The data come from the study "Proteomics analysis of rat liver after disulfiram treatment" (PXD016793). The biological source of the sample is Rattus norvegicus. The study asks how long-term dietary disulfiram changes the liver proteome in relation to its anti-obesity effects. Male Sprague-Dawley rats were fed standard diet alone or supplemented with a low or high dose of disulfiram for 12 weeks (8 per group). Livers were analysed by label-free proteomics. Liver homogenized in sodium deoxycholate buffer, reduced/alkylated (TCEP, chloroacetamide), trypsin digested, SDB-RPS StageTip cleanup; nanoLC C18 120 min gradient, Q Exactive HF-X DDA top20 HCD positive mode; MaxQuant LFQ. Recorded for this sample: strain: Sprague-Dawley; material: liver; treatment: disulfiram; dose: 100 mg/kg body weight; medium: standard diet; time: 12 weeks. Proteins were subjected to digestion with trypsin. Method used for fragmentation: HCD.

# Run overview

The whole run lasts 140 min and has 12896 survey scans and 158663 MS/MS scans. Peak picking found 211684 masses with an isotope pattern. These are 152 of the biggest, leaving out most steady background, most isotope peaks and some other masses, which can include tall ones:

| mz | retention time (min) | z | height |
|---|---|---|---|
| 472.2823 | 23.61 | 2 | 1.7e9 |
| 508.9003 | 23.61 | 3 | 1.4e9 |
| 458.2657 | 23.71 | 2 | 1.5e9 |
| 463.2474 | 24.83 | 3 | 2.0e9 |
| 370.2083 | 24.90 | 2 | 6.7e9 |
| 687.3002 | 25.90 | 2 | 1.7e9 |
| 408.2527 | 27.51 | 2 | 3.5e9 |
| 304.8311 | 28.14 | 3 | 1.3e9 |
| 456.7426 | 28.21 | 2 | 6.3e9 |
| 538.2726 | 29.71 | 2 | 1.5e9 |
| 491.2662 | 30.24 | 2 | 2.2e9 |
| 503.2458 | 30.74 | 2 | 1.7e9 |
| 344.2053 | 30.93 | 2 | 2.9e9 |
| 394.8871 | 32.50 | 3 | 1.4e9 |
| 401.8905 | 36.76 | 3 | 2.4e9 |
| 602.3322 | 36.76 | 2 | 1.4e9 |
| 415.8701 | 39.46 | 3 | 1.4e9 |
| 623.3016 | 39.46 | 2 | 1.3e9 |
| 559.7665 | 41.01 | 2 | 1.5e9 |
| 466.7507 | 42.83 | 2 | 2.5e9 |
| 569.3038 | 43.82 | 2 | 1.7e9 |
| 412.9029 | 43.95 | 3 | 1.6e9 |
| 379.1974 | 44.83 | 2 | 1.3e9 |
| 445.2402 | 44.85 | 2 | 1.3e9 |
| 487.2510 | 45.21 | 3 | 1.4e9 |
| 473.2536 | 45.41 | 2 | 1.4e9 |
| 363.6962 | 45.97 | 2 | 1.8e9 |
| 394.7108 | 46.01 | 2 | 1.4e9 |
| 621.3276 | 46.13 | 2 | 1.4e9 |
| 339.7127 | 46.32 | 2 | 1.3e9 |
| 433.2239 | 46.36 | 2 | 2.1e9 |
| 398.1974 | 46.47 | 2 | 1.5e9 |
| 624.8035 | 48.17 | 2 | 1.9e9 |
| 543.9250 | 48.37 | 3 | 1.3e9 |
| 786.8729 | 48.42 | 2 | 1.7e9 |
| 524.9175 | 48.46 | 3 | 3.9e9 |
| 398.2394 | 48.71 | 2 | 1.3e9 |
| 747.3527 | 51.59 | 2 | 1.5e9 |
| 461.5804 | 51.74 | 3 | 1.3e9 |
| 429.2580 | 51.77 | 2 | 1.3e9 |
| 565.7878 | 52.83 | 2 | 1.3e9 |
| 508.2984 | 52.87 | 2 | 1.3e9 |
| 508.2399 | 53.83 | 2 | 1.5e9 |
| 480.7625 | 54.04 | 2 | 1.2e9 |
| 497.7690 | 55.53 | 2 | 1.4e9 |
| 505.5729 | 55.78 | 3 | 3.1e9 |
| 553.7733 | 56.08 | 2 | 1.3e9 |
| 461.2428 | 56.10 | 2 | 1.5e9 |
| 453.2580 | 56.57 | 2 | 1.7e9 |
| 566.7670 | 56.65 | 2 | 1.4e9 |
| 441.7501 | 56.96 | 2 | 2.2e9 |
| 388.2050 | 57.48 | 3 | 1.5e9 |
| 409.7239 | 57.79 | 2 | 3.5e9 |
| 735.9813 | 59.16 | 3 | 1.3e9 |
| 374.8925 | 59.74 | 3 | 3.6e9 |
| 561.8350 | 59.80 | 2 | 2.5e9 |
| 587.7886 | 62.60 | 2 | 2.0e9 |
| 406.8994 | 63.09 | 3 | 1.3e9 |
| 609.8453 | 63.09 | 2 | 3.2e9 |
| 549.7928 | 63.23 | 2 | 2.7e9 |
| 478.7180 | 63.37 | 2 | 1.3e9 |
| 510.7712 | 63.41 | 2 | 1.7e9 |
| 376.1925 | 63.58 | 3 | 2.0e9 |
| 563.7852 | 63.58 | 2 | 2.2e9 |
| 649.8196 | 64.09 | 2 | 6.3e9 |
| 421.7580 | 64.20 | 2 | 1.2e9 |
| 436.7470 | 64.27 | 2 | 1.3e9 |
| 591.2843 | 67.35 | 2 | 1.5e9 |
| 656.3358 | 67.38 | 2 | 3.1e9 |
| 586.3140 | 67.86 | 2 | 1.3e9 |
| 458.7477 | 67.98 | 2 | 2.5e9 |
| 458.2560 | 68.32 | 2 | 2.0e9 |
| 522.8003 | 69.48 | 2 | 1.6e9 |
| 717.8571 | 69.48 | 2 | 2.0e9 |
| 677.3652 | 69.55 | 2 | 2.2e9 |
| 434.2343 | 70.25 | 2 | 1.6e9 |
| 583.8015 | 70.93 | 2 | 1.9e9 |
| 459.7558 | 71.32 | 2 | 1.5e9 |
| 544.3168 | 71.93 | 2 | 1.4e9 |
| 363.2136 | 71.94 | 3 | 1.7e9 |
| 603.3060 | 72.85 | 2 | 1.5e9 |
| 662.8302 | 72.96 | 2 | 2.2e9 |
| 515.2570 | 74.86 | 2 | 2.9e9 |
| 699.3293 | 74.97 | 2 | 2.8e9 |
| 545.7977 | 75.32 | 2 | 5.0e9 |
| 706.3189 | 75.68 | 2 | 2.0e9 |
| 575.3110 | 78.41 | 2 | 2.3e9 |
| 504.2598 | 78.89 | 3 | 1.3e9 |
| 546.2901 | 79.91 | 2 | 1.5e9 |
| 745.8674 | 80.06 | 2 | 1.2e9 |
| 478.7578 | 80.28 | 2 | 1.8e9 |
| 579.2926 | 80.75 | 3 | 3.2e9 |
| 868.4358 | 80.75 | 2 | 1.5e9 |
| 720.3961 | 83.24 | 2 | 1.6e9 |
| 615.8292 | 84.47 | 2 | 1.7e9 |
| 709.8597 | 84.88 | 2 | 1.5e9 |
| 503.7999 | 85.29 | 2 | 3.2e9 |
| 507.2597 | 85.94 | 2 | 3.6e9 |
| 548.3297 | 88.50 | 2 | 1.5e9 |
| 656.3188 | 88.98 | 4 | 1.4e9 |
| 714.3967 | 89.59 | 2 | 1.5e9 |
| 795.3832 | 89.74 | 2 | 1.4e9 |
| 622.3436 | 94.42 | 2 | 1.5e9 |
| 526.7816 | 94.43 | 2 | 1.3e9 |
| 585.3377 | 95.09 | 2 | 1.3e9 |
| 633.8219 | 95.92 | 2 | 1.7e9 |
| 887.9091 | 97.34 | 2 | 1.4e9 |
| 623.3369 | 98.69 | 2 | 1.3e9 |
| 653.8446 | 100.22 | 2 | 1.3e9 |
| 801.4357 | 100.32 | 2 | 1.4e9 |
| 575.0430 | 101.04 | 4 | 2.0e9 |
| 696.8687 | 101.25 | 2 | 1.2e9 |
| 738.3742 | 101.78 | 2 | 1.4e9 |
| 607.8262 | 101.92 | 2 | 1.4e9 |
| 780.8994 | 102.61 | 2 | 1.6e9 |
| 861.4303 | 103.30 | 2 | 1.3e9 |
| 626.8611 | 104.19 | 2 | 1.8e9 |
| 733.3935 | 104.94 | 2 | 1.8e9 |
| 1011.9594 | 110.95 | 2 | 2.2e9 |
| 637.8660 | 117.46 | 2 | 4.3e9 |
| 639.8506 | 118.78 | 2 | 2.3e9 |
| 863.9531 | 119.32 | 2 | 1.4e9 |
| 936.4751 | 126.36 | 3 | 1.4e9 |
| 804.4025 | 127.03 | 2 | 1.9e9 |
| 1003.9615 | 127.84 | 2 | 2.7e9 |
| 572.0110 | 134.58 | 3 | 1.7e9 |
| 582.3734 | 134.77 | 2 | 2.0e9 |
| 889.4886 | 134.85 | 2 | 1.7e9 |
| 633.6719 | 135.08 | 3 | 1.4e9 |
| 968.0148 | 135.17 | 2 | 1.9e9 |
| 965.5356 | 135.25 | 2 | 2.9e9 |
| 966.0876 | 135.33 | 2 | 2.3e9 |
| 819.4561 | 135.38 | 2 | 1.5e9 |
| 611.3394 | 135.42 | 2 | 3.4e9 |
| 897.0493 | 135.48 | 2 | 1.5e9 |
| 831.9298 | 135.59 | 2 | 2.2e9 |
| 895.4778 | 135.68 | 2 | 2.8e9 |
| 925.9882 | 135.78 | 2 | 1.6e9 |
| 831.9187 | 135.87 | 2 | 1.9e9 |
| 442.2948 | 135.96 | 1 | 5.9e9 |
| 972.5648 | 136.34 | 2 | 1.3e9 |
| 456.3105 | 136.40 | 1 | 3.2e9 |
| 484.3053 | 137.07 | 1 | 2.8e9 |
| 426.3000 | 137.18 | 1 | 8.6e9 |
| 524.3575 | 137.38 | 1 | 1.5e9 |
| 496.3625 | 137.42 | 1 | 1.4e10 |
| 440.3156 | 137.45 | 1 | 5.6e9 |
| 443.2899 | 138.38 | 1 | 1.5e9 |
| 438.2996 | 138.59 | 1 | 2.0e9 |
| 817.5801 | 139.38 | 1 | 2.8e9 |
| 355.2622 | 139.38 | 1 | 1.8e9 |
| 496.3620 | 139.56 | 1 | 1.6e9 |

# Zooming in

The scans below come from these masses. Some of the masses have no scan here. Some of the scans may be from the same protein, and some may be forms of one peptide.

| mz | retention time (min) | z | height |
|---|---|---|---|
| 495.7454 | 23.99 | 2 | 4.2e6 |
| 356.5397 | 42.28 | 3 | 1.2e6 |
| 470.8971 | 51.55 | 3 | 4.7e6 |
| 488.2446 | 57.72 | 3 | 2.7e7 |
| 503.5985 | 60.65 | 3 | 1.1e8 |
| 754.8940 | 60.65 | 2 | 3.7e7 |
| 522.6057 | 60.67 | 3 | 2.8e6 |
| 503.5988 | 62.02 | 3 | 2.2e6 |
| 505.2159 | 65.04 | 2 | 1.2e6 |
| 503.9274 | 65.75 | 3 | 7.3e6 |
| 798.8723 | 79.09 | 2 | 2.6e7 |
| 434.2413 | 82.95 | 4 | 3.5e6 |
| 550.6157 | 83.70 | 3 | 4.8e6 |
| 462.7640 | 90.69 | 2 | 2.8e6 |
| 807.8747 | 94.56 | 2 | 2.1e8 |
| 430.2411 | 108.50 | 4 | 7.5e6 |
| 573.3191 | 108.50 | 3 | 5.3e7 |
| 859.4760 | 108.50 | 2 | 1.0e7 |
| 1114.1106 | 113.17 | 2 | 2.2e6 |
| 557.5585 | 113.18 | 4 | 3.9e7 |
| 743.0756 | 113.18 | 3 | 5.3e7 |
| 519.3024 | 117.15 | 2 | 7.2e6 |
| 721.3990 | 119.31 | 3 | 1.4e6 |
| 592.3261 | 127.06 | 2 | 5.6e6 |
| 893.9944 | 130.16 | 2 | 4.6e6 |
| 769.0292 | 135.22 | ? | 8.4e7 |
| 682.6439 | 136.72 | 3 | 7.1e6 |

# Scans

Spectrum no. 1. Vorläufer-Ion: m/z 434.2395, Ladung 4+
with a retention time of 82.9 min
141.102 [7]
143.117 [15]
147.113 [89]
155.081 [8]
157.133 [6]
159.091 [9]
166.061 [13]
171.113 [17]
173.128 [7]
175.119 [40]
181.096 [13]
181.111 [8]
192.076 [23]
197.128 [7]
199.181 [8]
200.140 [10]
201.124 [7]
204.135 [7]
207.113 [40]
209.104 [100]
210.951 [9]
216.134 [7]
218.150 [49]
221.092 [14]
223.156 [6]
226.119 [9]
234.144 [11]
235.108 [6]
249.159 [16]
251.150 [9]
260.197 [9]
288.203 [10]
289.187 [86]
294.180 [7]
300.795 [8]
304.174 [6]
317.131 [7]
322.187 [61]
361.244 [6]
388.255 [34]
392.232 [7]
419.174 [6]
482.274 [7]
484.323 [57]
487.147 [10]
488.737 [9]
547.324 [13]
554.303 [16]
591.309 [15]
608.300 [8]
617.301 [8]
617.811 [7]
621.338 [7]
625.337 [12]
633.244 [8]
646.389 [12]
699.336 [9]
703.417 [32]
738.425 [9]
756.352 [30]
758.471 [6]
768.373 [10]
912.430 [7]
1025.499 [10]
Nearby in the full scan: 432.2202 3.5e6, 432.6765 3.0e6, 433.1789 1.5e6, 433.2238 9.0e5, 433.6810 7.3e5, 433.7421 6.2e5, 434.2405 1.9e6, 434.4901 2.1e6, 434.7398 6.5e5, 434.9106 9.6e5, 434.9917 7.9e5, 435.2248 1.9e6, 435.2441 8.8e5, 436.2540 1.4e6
Candidate: AHLLADM[Oxidation]AHISGLVAAK [99%]
Fragment annotation: b2 = 209.104, y1 = 147.113, y3 = 289.187, b3 = 322.187, y2 = 218.150, y4 = 388.255, int GL = 171.113, int GL-28 = 143.117, y2-18 = 200.140, b7 = 768.373, b9^2 = 488.737, int HL = 251.150, b12-18^2 = 608.300, b12^2 = 617.301, a2 = 181.111, y2-17 = 201.124, b6 = 621.338, int HL-28 = 223.156, b3-18 = 304.174, y8 = 758.471
Likely interfering peptide: YGVWTIK, charge 2, m/z 433.74; its peaks: b2 = 221.092, y2 = 260.197, y3 = 361.244, y4 = 547.324, y5 = 646.389, y6 = 703.417

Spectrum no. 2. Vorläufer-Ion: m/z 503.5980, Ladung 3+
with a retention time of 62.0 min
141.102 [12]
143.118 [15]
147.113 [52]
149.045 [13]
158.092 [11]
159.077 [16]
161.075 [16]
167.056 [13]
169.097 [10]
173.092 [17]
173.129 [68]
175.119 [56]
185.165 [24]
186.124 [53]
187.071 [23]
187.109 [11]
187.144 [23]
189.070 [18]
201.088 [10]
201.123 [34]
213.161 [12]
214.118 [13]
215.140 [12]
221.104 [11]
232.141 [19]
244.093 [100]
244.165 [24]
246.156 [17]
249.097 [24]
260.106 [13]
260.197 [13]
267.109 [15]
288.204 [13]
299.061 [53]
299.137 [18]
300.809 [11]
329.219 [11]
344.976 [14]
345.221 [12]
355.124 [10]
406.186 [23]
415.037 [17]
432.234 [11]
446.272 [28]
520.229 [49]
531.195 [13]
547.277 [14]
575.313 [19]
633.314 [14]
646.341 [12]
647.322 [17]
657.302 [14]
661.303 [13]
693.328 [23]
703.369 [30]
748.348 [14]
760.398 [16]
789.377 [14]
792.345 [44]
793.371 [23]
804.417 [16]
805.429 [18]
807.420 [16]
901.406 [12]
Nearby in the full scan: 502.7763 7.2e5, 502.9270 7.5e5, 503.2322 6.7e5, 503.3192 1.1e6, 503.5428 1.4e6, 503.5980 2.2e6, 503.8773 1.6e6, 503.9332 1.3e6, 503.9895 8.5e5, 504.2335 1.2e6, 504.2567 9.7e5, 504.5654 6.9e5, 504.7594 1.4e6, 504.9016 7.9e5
Candidate: IGNHAAEIGAETIGR [99%]
Fragment annotation: y1 = 175.119, y7 = 703.369, y4 = 446.272, b7 = 693.328, y2 = 232.141, y5 = 575.313, a2 = 143.118, b8-17 = 789.377, y3 = 345.221, y6 = 646.341, y1-17 = 158.092

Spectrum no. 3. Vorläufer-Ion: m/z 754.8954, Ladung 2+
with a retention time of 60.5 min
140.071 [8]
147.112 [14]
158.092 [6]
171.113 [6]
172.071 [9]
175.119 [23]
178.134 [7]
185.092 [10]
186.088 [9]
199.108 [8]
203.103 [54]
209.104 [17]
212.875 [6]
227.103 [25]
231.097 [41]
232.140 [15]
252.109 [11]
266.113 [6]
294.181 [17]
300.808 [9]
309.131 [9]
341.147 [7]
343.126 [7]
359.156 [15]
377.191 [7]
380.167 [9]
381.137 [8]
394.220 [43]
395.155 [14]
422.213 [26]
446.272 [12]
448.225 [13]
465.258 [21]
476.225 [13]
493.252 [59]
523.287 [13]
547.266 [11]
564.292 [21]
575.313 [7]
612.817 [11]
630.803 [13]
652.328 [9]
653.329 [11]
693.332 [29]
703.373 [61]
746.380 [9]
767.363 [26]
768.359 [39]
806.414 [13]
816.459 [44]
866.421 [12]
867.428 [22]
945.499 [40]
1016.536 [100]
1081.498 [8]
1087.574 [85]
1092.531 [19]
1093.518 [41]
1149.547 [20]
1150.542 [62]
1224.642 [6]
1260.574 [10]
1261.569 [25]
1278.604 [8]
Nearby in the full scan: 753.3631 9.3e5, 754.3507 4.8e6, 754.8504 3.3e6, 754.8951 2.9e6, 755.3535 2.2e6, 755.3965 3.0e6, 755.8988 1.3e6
The same neutral mass as scan 2, at another charge, but 2 min earlier. Shared peaks include scan 2's b7, y1, y2, y4, y5 and y7.
Candidate: IGNHAAEIGAETIGR [99%]
Fragment annotation: y10 = 1016.536, y11 = 1087.574, y7 = 703.373, b5 = 493.252, int ET-28 = 203.103, y8 = 816.459, a4 = 394.220, int ET = 231.097, y9 = 945.499, b7 = 693.332, b4 = 422.213, y1 = 175.119, b6 = 564.292, a5 = 465.258, int HA = 209.104, y2 = 232.140, int GAET = 359.156, b8 = 806.414, b5-17 = 476.225, y4 = 446.272, y12^2 = 612.817, b6-17 = 547.266, int NH = 252.109, int GNH = 309.131, int GN = 172.071, precursor-17^2 = 746.380, int GNHA = 380.167, y5 = 575.313, b2 = 171.113, y12 = 1224.642, y1-17 = 158.092

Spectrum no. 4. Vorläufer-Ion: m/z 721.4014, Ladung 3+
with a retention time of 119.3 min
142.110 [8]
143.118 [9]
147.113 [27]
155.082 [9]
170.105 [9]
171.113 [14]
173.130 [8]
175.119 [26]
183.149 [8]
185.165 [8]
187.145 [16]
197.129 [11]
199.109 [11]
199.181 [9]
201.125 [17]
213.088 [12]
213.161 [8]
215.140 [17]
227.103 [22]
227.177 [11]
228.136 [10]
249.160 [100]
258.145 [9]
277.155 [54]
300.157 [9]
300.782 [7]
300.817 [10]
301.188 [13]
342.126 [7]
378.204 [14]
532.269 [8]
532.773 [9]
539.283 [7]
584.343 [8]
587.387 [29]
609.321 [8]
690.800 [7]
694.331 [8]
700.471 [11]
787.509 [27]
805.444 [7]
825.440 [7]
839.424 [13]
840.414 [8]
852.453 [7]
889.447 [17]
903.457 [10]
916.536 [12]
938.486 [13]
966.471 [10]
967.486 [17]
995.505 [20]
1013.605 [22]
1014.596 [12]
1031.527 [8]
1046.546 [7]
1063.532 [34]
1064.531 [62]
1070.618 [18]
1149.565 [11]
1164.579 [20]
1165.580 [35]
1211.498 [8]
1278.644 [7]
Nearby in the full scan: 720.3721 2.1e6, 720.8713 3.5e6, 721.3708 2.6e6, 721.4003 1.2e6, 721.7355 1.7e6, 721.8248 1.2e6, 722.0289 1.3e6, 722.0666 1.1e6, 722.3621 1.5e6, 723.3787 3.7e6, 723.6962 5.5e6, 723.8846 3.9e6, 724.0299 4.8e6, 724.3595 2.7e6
Candidate: ITVTAHTDVGPGPESLSVLIR [99%]
Fragment annotation: y5 = 587.387, y7 = 787.509, y1 = 175.119, y9 = 1013.605, b10 = 995.505, y10 = 1070.618, b2 = 215.140, a2 = 187.145, b9 = 938.486, b8 = 839.424, y8 = 916.536, y6 = 700.471, b2-18 = 197.129, y11^2 = 584.343

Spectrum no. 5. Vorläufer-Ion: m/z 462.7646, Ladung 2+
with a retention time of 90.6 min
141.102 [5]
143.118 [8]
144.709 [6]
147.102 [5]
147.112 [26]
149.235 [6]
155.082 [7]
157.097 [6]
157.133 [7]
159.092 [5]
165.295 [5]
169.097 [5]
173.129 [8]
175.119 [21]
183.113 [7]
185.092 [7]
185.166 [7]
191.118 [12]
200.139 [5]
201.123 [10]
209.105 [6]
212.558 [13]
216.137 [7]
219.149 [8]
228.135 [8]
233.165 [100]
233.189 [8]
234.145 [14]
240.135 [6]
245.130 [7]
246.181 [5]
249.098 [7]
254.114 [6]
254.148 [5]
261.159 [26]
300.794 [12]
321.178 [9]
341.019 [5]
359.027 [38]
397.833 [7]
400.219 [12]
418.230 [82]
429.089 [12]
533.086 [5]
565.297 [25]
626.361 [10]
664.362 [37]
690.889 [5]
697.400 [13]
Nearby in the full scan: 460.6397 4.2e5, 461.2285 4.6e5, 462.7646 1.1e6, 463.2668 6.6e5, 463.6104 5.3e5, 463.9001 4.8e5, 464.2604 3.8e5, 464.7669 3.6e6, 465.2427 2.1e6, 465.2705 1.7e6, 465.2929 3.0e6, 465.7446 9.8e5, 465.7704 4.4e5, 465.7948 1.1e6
Candidate: FIVFPSSK [99%]
Fragment annotation: a2 = 233.165, y4 = 418.230, y6 = 664.362, y1 = 147.112, b2 = 261.159, y5 = 565.297, y2 = 234.145, y4-18 = 400.219, y3 = 321.178, int PS = 185.092, int PS-28 = 157.097

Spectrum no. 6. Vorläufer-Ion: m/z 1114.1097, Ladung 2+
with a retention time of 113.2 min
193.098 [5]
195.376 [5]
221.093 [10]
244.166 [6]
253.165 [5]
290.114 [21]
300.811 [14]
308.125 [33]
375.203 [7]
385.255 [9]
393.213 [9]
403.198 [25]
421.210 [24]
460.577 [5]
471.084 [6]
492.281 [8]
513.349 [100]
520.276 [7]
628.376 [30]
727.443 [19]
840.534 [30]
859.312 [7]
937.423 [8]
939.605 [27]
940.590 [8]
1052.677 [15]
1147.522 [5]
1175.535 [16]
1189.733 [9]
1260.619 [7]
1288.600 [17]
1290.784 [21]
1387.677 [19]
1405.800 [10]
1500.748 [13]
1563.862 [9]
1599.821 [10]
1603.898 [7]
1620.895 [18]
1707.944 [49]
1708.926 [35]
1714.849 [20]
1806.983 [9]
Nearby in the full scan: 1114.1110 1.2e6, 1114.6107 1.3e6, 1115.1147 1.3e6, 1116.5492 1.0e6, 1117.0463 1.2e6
Candidate: GYSLVSGGTDTHLVLVDLRPK [99%]
Fragment annotation: y4 = 513.349, y16 = 1707.944, b3 = 308.125, y7 = 840.534, y5 = 628.376, y8 = 939.605, b4-18 = 403.198, b4 = 421.210, b3-18 = 290.114, y11 = 1290.784, b17 = 1714.849, b14 = 1387.677, y6 = 727.443, y15 = 1620.895, b13 = 1288.600, b12 = 1175.535, y9 = 1052.677, b15 = 1500.748, b16 = 1599.821, b2 = 221.093, y12 = 1405.800, y17 = 1806.983, a4 = 393.213, y14 = 1563.862, y10 = 1189.733, a5 = 492.281, b10 = 937.423, b5 = 520.276, y15-17 = 1603.898, a13 = 1260.619, y2 = 244.166, a2 = 193.098

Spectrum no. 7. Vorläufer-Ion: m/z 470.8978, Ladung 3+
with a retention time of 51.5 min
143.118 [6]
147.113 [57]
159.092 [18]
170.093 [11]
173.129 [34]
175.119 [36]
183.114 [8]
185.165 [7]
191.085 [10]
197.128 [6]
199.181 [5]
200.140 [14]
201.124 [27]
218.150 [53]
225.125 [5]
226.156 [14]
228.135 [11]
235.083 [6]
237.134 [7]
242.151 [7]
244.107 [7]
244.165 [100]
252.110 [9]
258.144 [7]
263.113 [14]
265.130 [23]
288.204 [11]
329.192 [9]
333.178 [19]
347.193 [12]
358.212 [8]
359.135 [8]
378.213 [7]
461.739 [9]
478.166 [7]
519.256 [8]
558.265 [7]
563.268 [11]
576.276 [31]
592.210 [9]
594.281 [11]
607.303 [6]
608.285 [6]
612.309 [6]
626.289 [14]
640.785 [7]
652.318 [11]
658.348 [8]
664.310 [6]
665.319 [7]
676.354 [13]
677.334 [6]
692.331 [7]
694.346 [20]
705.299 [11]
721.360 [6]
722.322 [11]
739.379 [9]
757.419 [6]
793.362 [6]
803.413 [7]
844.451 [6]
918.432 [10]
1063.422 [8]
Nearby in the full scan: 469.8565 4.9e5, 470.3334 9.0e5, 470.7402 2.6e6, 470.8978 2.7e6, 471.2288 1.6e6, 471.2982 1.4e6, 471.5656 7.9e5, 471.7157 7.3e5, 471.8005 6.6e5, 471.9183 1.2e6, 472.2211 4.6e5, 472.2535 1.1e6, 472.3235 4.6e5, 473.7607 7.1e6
Candidate: IQNHDNLGWDAK [99%]
Fragment annotation: y1 = 147.113, y2 = 218.150, y5 = 576.276, y2-17 = 201.124, y3 = 333.178, imm(W) = 159.092, y2-18 = 200.140, b6 = 722.322, b6-17 = 705.299, y8 = 918.432, y4 = 519.256, int GWD = 359.135, y7 = 803.413, y5-18 = 558.265, b2 = 242.151, y11-17^2 = 640.785, b5 = 608.285, b2-17 = 225.125

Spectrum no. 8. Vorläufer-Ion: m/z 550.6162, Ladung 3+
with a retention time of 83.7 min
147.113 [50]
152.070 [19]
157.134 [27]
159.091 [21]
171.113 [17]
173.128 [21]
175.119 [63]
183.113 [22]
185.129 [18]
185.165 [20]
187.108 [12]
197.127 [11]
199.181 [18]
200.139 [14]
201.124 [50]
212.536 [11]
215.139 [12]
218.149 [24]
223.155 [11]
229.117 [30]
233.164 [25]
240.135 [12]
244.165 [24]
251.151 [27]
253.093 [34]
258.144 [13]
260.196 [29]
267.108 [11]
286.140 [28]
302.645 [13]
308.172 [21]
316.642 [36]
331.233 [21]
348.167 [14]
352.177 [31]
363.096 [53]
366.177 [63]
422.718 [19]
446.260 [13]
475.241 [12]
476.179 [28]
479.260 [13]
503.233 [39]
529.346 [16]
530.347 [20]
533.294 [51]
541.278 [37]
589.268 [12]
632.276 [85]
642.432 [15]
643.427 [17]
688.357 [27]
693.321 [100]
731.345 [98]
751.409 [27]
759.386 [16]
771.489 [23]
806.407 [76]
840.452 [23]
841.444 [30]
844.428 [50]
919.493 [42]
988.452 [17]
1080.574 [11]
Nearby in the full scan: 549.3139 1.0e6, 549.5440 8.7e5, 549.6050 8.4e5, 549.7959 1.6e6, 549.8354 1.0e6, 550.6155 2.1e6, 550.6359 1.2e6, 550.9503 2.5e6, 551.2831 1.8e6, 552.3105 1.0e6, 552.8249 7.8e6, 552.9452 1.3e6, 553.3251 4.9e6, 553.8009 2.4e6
Candidate: DHLHEVLLC[Carbamidomethyl]SDLAK [99%]
Fragment annotation: y6 = 693.321, b6 = 731.345, b5 = 632.276, y7 = 806.407, b3 = 366.177, int C[Carbamidomethyl]SD = 363.096, y5 = 533.294, y2-17 = 201.124, y1 = 147.113, b7 = 844.428, y8 = 919.493, b4 = 503.233, b5^2 = 316.642, b2 = 253.093, int EV = 229.117, int LC[Carbamidomethyl]SD = 476.179, int HL = 251.151, int LA-28 = 157.134, y2 = 218.149, y3 = 331.233, b7^2 = 422.718, int LA = 185.129, y13-17^2 = 759.386, y2-18 = 200.139, b3-18 = 348.167, b8^2 = 479.260, y5-18^2 = 258.144, y4 = 446.260, a4 = 475.241, int HE = 267.108, int HL-28 = 223.155

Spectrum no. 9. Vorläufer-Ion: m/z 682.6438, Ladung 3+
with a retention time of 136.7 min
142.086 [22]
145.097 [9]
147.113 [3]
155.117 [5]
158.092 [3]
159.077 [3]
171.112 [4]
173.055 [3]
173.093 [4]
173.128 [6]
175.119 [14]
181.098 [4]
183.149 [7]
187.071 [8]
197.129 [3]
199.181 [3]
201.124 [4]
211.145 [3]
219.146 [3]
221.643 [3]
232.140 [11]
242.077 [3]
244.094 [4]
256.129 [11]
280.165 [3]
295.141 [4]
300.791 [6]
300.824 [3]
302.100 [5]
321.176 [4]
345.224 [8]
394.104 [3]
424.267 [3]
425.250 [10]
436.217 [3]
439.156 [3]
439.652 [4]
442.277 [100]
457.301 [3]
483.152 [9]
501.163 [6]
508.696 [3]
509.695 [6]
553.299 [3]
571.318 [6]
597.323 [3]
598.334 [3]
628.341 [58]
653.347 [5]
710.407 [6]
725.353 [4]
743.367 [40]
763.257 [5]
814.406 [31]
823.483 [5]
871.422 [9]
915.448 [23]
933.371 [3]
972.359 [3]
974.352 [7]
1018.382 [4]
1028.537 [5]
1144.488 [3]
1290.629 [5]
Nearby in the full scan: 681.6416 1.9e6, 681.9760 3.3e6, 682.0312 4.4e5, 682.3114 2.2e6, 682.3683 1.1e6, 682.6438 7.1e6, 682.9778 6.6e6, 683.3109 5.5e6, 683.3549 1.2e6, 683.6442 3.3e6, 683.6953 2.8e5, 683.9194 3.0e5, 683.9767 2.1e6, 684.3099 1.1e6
Candidate: WMLGAEDLTPEDDMPIGR [30%]
Fragment annotation: y4 = 442.277, y1 = 175.119, y2 = 232.140, y4-17 = 425.250, y3 = 345.224, y4-18 = 424.267, y4^2 = 221.643, y1-17 = 158.092

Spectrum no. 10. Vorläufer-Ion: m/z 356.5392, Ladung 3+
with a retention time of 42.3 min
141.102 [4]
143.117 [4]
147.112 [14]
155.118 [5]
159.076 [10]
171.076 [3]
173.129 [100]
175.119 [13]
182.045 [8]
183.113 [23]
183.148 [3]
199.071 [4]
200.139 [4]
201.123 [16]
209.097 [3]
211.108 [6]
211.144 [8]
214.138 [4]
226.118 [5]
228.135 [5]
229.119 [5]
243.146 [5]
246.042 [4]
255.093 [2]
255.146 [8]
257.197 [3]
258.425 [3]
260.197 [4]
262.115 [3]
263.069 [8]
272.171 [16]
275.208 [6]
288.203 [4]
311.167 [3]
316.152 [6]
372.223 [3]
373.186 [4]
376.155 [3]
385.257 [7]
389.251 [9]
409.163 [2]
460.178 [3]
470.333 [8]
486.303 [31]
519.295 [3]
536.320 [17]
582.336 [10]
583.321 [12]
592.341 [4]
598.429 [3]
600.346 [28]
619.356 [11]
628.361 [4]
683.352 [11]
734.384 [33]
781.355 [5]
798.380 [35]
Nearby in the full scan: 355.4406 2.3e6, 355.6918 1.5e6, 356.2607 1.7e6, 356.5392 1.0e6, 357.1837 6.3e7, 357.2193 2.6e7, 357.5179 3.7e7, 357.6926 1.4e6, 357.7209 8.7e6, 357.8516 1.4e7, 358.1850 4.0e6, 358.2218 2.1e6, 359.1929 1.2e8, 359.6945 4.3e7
Candidate: [Gln->pyro-Glu]-QLRSGGTPIR [70%]
Fragment annotation: y4 = 486.303, y6 = 600.346, y1 = 175.119, y6-17 = 583.321, b7 = 683.352, y6-18 = 582.336, y3 = 385.257, b4-17^2 = 226.118, y2 = 288.203

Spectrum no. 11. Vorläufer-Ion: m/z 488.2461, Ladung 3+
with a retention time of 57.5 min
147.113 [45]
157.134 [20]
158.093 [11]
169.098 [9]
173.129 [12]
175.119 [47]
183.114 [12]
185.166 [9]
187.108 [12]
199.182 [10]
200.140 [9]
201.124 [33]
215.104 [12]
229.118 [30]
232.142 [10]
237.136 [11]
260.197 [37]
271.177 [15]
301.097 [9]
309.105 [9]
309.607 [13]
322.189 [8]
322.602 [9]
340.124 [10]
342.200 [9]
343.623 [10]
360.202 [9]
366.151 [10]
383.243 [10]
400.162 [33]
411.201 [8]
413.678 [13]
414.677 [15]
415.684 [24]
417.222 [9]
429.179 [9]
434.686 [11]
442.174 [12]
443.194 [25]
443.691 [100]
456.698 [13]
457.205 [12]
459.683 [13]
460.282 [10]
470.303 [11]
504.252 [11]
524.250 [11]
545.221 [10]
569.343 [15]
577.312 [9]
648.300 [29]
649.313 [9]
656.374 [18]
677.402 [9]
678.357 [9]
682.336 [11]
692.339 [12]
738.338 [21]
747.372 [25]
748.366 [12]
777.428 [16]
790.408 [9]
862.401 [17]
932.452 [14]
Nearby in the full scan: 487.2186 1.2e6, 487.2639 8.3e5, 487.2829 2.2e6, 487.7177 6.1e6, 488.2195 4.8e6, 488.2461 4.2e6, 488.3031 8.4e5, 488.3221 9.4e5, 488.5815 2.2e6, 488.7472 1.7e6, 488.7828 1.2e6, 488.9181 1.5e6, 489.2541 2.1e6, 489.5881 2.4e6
Candidate: VDSTKEDDLAELK [90%]
Fragment annotation: y1 = 147.113, y2 = 260.197, y8 = 932.452, a2 = 187.108, b2 = 215.104, y12^2 = 682.336, y4 = 460.282

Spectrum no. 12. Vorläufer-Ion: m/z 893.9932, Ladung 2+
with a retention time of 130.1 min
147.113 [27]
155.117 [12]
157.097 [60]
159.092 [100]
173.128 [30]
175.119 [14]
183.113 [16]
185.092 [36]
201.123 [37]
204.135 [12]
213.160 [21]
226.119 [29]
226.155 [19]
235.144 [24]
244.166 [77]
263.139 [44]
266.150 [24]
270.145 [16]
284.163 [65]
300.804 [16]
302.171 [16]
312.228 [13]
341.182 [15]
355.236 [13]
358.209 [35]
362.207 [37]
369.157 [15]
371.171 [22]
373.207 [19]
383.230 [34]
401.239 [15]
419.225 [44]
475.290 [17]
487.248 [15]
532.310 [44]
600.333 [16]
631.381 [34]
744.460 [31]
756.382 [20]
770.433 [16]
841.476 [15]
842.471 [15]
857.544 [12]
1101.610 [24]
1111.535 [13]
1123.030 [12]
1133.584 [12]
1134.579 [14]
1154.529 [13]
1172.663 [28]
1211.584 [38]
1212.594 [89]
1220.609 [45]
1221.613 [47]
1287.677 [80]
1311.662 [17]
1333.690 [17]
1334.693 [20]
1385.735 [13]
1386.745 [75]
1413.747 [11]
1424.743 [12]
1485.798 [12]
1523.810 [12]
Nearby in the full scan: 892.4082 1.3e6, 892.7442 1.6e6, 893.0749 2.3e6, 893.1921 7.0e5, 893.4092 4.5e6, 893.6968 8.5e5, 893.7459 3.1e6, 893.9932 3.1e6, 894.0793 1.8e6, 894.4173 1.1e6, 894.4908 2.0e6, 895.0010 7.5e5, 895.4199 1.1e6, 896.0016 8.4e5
Candidate: LSTVVDADEIIVLSQGK [99%]
Fragment annotation: y12 = 1287.677, y13 = 1386.745, b3-18 = 284.163, y4 = 419.225, y5 = 532.310, b2 = 201.123, y6 = 631.381, b4-18 = 383.230, y7 = 744.460, a2 = 173.128, y11 = 1172.663, y1 = 147.113, y10 = 1101.610, b2-18 = 183.113, b3 = 302.171, b4 = 401.239, y8 = 857.544, y14 = 1485.798, y2 = 204.135

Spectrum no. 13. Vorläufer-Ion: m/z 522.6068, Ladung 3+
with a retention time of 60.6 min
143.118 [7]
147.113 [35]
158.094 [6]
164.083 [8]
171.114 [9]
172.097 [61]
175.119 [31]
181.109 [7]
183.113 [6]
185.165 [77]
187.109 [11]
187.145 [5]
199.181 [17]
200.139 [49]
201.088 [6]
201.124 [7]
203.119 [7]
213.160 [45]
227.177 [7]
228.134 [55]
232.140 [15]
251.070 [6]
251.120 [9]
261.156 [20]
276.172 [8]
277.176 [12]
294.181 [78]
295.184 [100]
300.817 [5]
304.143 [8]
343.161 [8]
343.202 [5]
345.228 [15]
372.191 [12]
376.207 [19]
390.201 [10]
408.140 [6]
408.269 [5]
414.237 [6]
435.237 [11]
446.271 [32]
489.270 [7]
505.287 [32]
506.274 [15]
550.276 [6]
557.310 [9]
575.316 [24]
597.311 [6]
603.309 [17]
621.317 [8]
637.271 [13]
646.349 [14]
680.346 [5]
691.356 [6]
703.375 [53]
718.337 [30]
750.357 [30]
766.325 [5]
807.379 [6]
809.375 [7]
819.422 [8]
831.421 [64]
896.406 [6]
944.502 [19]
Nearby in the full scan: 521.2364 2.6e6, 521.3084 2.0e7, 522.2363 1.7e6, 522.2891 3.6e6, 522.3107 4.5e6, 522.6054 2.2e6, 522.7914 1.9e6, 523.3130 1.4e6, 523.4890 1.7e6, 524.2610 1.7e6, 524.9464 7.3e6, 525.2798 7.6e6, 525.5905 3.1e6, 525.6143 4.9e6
Candidate: IGNH[Carbamidomethyl]AAEIGAETIGR [45%]; [Carbamidomethyl]-IGNHAAEIGAETIGR [40%]
Fragment annotation, assuming the first: y7 = 703.375, y4 = 446.271, y1 = 175.119, y14-17^2 = 718.337, b7 = 750.357, y5 = 575.316, b6-18 = 603.309, y3 = 345.228, y2 = 232.140, y6 = 646.349, b2 = 171.114, y5-18 = 557.310, b6 = 621.317, a2 = 143.118, y1-17 = 158.094, b5 = 550.276

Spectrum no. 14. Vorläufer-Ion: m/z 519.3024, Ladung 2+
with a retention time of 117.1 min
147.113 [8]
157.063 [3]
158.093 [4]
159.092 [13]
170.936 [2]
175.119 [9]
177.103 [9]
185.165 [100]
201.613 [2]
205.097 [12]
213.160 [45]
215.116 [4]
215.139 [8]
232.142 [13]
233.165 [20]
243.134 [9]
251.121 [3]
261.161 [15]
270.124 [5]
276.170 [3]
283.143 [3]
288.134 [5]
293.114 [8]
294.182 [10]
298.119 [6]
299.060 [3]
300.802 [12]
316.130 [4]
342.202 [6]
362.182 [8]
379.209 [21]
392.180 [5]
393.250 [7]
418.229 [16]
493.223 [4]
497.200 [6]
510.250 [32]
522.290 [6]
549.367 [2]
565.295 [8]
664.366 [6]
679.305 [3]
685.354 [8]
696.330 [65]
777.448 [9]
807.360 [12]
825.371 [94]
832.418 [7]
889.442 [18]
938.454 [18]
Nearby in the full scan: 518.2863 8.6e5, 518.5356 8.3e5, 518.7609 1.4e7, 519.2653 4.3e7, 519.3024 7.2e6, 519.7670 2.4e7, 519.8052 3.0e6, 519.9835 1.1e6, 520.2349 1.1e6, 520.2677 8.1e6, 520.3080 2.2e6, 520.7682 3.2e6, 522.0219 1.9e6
Relative to scan 5, this peptide measures about 113.08 Da heavier. Shared peaks include scan 5's y1, y4, y5 and y6.
Candidate: LFIVFPSSK [90%]
Fragment annotation: a2 = 233.165, y4 = 418.229, b2 = 261.161, y7 = 777.448, y5 = 565.295, y1 = 147.113, y6 = 664.366
Likely interfering peptide: VLEWMFGR, charge 2, m/z 519.26; its peaks: y1 = 175.119, b2 = 213.160, y2 = 232.142, b3 = 342.202, y3 = 379.209, y4 = 510.250, y5 = 696.330, y6 = 825.371, y7 = 938.454

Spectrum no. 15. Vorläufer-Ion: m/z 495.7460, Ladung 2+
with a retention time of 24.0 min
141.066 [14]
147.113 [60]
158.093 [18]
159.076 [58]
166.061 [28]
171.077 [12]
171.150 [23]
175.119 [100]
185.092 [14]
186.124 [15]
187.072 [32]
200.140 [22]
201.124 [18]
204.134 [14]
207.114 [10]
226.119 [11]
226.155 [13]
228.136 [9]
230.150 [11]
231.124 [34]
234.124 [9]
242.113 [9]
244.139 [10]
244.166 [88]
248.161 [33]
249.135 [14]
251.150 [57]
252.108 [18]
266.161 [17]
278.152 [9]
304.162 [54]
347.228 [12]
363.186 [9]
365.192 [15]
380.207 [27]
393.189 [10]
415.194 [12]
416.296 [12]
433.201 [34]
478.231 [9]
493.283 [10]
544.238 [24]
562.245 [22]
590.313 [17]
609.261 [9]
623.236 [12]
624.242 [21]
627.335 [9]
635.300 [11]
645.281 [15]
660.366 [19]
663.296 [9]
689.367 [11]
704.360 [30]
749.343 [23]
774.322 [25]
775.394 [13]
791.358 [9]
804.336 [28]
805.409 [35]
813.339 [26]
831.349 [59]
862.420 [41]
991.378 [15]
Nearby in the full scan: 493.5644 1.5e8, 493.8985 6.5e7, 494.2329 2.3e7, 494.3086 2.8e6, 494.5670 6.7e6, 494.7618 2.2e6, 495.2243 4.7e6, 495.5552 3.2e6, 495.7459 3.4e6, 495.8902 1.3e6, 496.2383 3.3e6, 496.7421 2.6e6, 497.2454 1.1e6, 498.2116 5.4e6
Candidate: GASDDEIKR [90%]
Fragment annotation: y1 = 175.119, y7 = 862.420, y5 = 660.366, y1-17 = 158.093, y6 = 775.394, y3 = 416.296

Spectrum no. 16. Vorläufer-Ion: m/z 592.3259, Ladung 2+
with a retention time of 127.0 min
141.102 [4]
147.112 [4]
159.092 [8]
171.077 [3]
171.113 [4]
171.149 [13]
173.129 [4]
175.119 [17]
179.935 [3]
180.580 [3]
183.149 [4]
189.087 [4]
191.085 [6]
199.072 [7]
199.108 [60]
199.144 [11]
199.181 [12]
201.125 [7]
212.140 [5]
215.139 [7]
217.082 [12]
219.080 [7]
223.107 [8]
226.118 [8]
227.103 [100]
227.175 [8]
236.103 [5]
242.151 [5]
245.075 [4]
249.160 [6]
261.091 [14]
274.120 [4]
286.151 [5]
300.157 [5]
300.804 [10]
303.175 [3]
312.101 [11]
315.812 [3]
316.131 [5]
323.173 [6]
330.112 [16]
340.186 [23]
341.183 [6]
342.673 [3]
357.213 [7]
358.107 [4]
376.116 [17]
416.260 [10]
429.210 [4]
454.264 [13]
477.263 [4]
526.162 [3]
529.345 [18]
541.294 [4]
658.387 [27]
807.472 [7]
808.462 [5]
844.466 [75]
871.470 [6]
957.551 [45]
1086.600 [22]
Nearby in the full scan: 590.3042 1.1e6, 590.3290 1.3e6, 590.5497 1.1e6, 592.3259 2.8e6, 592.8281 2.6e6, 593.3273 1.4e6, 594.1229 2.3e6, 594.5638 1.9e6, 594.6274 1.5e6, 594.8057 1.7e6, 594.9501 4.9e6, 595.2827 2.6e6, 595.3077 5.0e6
Candidate: PEIWELLQR [99%]
Fragment annotation: b2 = 227.103, y6 = 844.466, a2 = 199.108, y7 = 957.551, y5 = 658.387, b3 = 340.186, y8 = 1086.600, y4 = 529.345, y1 = 175.119, int LL-28 = 199.181, y3 = 416.260, int LL = 227.175, imm(W) = 159.092, int LQ = 242.151, y2-17 = 286.151, int WE = 316.131, int EIW = 429.210, y2 = 303.175

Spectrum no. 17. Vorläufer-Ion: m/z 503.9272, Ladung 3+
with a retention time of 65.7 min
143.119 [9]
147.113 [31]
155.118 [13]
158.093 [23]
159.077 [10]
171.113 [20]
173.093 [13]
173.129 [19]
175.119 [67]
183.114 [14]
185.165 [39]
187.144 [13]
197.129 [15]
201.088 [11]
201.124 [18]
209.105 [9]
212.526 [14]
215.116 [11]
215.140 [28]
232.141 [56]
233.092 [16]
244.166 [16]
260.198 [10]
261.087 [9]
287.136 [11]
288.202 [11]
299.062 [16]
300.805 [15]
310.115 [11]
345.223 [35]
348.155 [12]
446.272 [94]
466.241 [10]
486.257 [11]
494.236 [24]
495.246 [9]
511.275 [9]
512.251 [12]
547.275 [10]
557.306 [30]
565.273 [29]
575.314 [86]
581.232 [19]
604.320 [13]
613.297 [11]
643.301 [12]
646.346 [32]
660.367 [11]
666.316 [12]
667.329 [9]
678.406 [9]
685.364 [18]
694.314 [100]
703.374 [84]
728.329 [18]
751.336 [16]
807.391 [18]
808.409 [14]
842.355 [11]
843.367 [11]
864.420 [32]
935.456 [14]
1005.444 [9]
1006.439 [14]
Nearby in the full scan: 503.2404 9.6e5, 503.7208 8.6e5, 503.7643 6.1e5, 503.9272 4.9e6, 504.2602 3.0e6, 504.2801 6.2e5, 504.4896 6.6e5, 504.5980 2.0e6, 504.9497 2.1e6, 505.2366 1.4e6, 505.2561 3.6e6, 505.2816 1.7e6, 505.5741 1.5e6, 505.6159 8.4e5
Relative to scan 3, this peptide measures about 0.98 Da heavier. Recurring here: scan 3's b2, y1, y2, y4, y5 and y7. Moved by the same mass: scan 3's b5 to 494.236, b6 to 565.273, b7 to 694.314.
Candidate: IGN[Deamidated]HAAEIGAETIGR [95%]
Fragment annotation: b7 = 694.314, y4 = 446.272, y5 = 575.314, y7 = 703.374, y1 = 175.119, y2 = 232.141, y3 = 345.223, b9 = 864.420, y6 = 646.346, y5-18 = 557.306, b6 = 565.273, int TI = 215.140, b5 = 494.236, y1-17 = 158.093, b2 = 171.113, y7-18 = 685.364, int TI-18 = 197.129, b10 = 935.456, int AE-28 = 173.093, int TI-28 = 187.144, a7 = 666.316, int AE = 201.088, y2-17 = 215.116, int GN[Deamidated]H = 310.115, a5 = 466.241, int HA = 209.105, a2 = 143.119

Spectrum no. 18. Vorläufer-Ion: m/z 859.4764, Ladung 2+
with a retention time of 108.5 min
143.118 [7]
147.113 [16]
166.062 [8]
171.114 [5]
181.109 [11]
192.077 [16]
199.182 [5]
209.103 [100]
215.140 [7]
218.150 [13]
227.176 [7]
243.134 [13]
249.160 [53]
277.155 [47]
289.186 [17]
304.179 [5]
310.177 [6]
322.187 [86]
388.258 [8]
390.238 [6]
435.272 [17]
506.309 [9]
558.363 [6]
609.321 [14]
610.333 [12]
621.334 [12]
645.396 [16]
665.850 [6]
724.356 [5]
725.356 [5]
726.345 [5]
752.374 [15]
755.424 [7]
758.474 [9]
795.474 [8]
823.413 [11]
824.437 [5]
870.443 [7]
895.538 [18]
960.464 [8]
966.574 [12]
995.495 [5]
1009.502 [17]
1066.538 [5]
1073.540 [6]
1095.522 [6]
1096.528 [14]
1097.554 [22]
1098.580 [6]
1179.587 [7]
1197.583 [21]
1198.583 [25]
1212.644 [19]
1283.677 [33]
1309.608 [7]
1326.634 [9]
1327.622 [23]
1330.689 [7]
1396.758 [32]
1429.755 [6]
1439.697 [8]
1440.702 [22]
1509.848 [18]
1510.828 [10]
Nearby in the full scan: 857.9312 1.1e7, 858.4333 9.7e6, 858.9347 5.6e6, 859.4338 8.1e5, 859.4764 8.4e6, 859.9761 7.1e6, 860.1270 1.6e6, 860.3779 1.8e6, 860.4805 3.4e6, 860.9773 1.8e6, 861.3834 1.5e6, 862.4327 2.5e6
Against scan 1, the neutral mass is about 15.99 Da lighter. Recurring here: that scan's b2, b3, b6, y1, y2, y3, y4 and y8. Shifted by that mass: scan 1's b7 to 752.374.
Candidate: AHLLADMAHISGLVAAK [99%]
Fragment annotation: b2 = 209.103, b3 = 322.187, y13 = 1283.677, y14 = 1396.758, y12 = 1212.644, y9 = 895.538, y15 = 1509.848, y3 = 289.186, b4 = 435.272, y1 = 147.113, y7 = 645.396, b7 = 752.374, y2 = 218.150, b6 = 621.334, y10 = 966.574, b8 = 823.413, a2 = 181.109, b5 = 506.309, y8 = 758.474, b9 = 960.464, y4 = 388.258, int LL = 227.176, y15^2 = 755.424, b13 = 1330.689, int GL-28 = 143.118, b14 = 1429.755, b10 = 1073.540, y6 = 558.363, b13^2 = 665.850, int LL-28 = 199.182, b3-18 = 304.179, int GL = 171.114

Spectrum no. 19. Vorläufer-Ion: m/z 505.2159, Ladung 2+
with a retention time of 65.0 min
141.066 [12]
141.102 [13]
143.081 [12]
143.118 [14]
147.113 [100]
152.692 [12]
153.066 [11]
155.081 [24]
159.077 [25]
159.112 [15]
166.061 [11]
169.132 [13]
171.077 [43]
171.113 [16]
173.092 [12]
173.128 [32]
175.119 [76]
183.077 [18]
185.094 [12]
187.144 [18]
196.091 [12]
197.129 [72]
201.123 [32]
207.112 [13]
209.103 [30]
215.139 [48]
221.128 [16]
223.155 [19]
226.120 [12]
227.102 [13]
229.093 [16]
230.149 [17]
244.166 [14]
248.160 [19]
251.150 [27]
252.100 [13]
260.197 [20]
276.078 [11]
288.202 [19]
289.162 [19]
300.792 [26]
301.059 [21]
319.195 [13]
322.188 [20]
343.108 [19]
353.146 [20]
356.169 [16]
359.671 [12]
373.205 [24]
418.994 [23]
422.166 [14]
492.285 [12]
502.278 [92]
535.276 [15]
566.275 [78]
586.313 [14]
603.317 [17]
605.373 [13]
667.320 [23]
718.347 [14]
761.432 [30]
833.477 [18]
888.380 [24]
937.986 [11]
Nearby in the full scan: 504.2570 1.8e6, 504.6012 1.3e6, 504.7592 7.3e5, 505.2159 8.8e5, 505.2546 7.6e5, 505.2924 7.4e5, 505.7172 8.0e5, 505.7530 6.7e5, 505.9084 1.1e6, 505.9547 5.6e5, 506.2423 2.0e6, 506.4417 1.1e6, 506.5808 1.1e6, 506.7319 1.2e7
Candidate: [Gln->pyro-Glu]-QAC[Carbamidomethyl]TPM[Oxidation]FR [99%]
Fragment annotation: y4-64 = 502.278, y4 = 566.275, y1 = 175.119, a2 = 155.081, y5 = 667.320, y2 = 322.188, b3 = 343.108, b2 = 183.077

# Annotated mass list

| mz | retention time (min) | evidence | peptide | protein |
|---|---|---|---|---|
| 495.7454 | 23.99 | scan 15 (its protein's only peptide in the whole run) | GASDDEIKR | DnaJ (Hsp40) homolog, subfamily B, member 1 (Predicted), isoform CRA_a (A6IYD8) (rests on one peptide) |
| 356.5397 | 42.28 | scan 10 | [Gln->pyro-Glu]-QLRSGGTPIR (uncertain) | Ptprd, if the peptide is right |
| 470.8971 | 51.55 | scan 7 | IQNHDNLGWDAK | Abcb7 |
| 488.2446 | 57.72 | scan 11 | VDSTKEDDLAELK | Rap1gds1 |
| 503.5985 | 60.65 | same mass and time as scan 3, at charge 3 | IGNHAAEIGAETIGR | Hba-a3 |
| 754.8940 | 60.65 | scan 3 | IGNHAAEIGAETIGR | Hba-a3 |
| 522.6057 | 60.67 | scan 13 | IGNH[Carbamidomethyl]AAEIGAETIGR (site uncertain) | Hba-a3 |
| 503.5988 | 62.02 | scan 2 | IGNHAAEIGAETIGR | Hba-a3 |
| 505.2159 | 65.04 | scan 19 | [Gln->pyro-Glu]-QAC[Carbamidomethyl]TPM[Oxidation]FR | Shmt2 |
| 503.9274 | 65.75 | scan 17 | IGN[Deamidated]HAAEIGAETIGR | Hba-a3 |
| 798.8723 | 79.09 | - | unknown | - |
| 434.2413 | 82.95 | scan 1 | AHLLADM[Oxidation]AHISGLVAAK | Shmt2 |
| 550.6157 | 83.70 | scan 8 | DHLHEVLLC[Carbamidomethyl]SDLAK | Chchd6 |
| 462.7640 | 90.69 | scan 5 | FIVFPSSK | Hba-a3 |
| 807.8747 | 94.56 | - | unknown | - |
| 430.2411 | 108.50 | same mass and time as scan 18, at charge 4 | AHLLADMAHISGLVAAK | Shmt2 |
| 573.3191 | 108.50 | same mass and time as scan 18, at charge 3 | AHLLADMAHISGLVAAK | Shmt2 |
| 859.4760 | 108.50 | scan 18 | AHLLADMAHISGLVAAK | Shmt2 |
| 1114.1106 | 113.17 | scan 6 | GYSLVSGGTDTHLVLVDLRPK | Shmt2 |
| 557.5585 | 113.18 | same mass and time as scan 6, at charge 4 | GYSLVSGGTDTHLVLVDLRPK | Shmt2 |
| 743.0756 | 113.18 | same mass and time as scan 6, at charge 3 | GYSLVSGGTDTHLVLVDLRPK | Shmt2 |
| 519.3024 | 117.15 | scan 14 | LFIVFPSSK | Hba-a3 |
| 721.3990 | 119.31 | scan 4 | ITVTAHTDVGPGPESLSVLIR | Ptprd |
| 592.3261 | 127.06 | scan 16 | PEIWELLQR | Shmt2 |
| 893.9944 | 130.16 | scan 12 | LSTVVDADEIIVLSQGK | Abcb7 |
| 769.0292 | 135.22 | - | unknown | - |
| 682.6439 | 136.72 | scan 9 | WMLGAEDLTPEDDMPIGR (only a guess) | Ptprd, if the peptide is right |

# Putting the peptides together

- Scans 1, 6, 16, 18 and 19: 4 peptides of Serine hydroxymethyltransferase (Shmt2, A6HQW0). These scans cover residues 54-62, 246-262, 341-348 and 369-389 of its 521 residues.
- Scans 2, 3, 5, 13, 14 and 17: 3 peptides of Alpha globin (Hba-a3, A0A9K3Y8D0). These scans cover residues 18-41 of its 142 residues.
- Scans 7 and 12: 2 peptides of Iron-sulfur clusters transporter ABCB7, mitochondrial (Abcb7, Q704E8). These scans cover residues 667-683 and 712-723 of its 752 residues.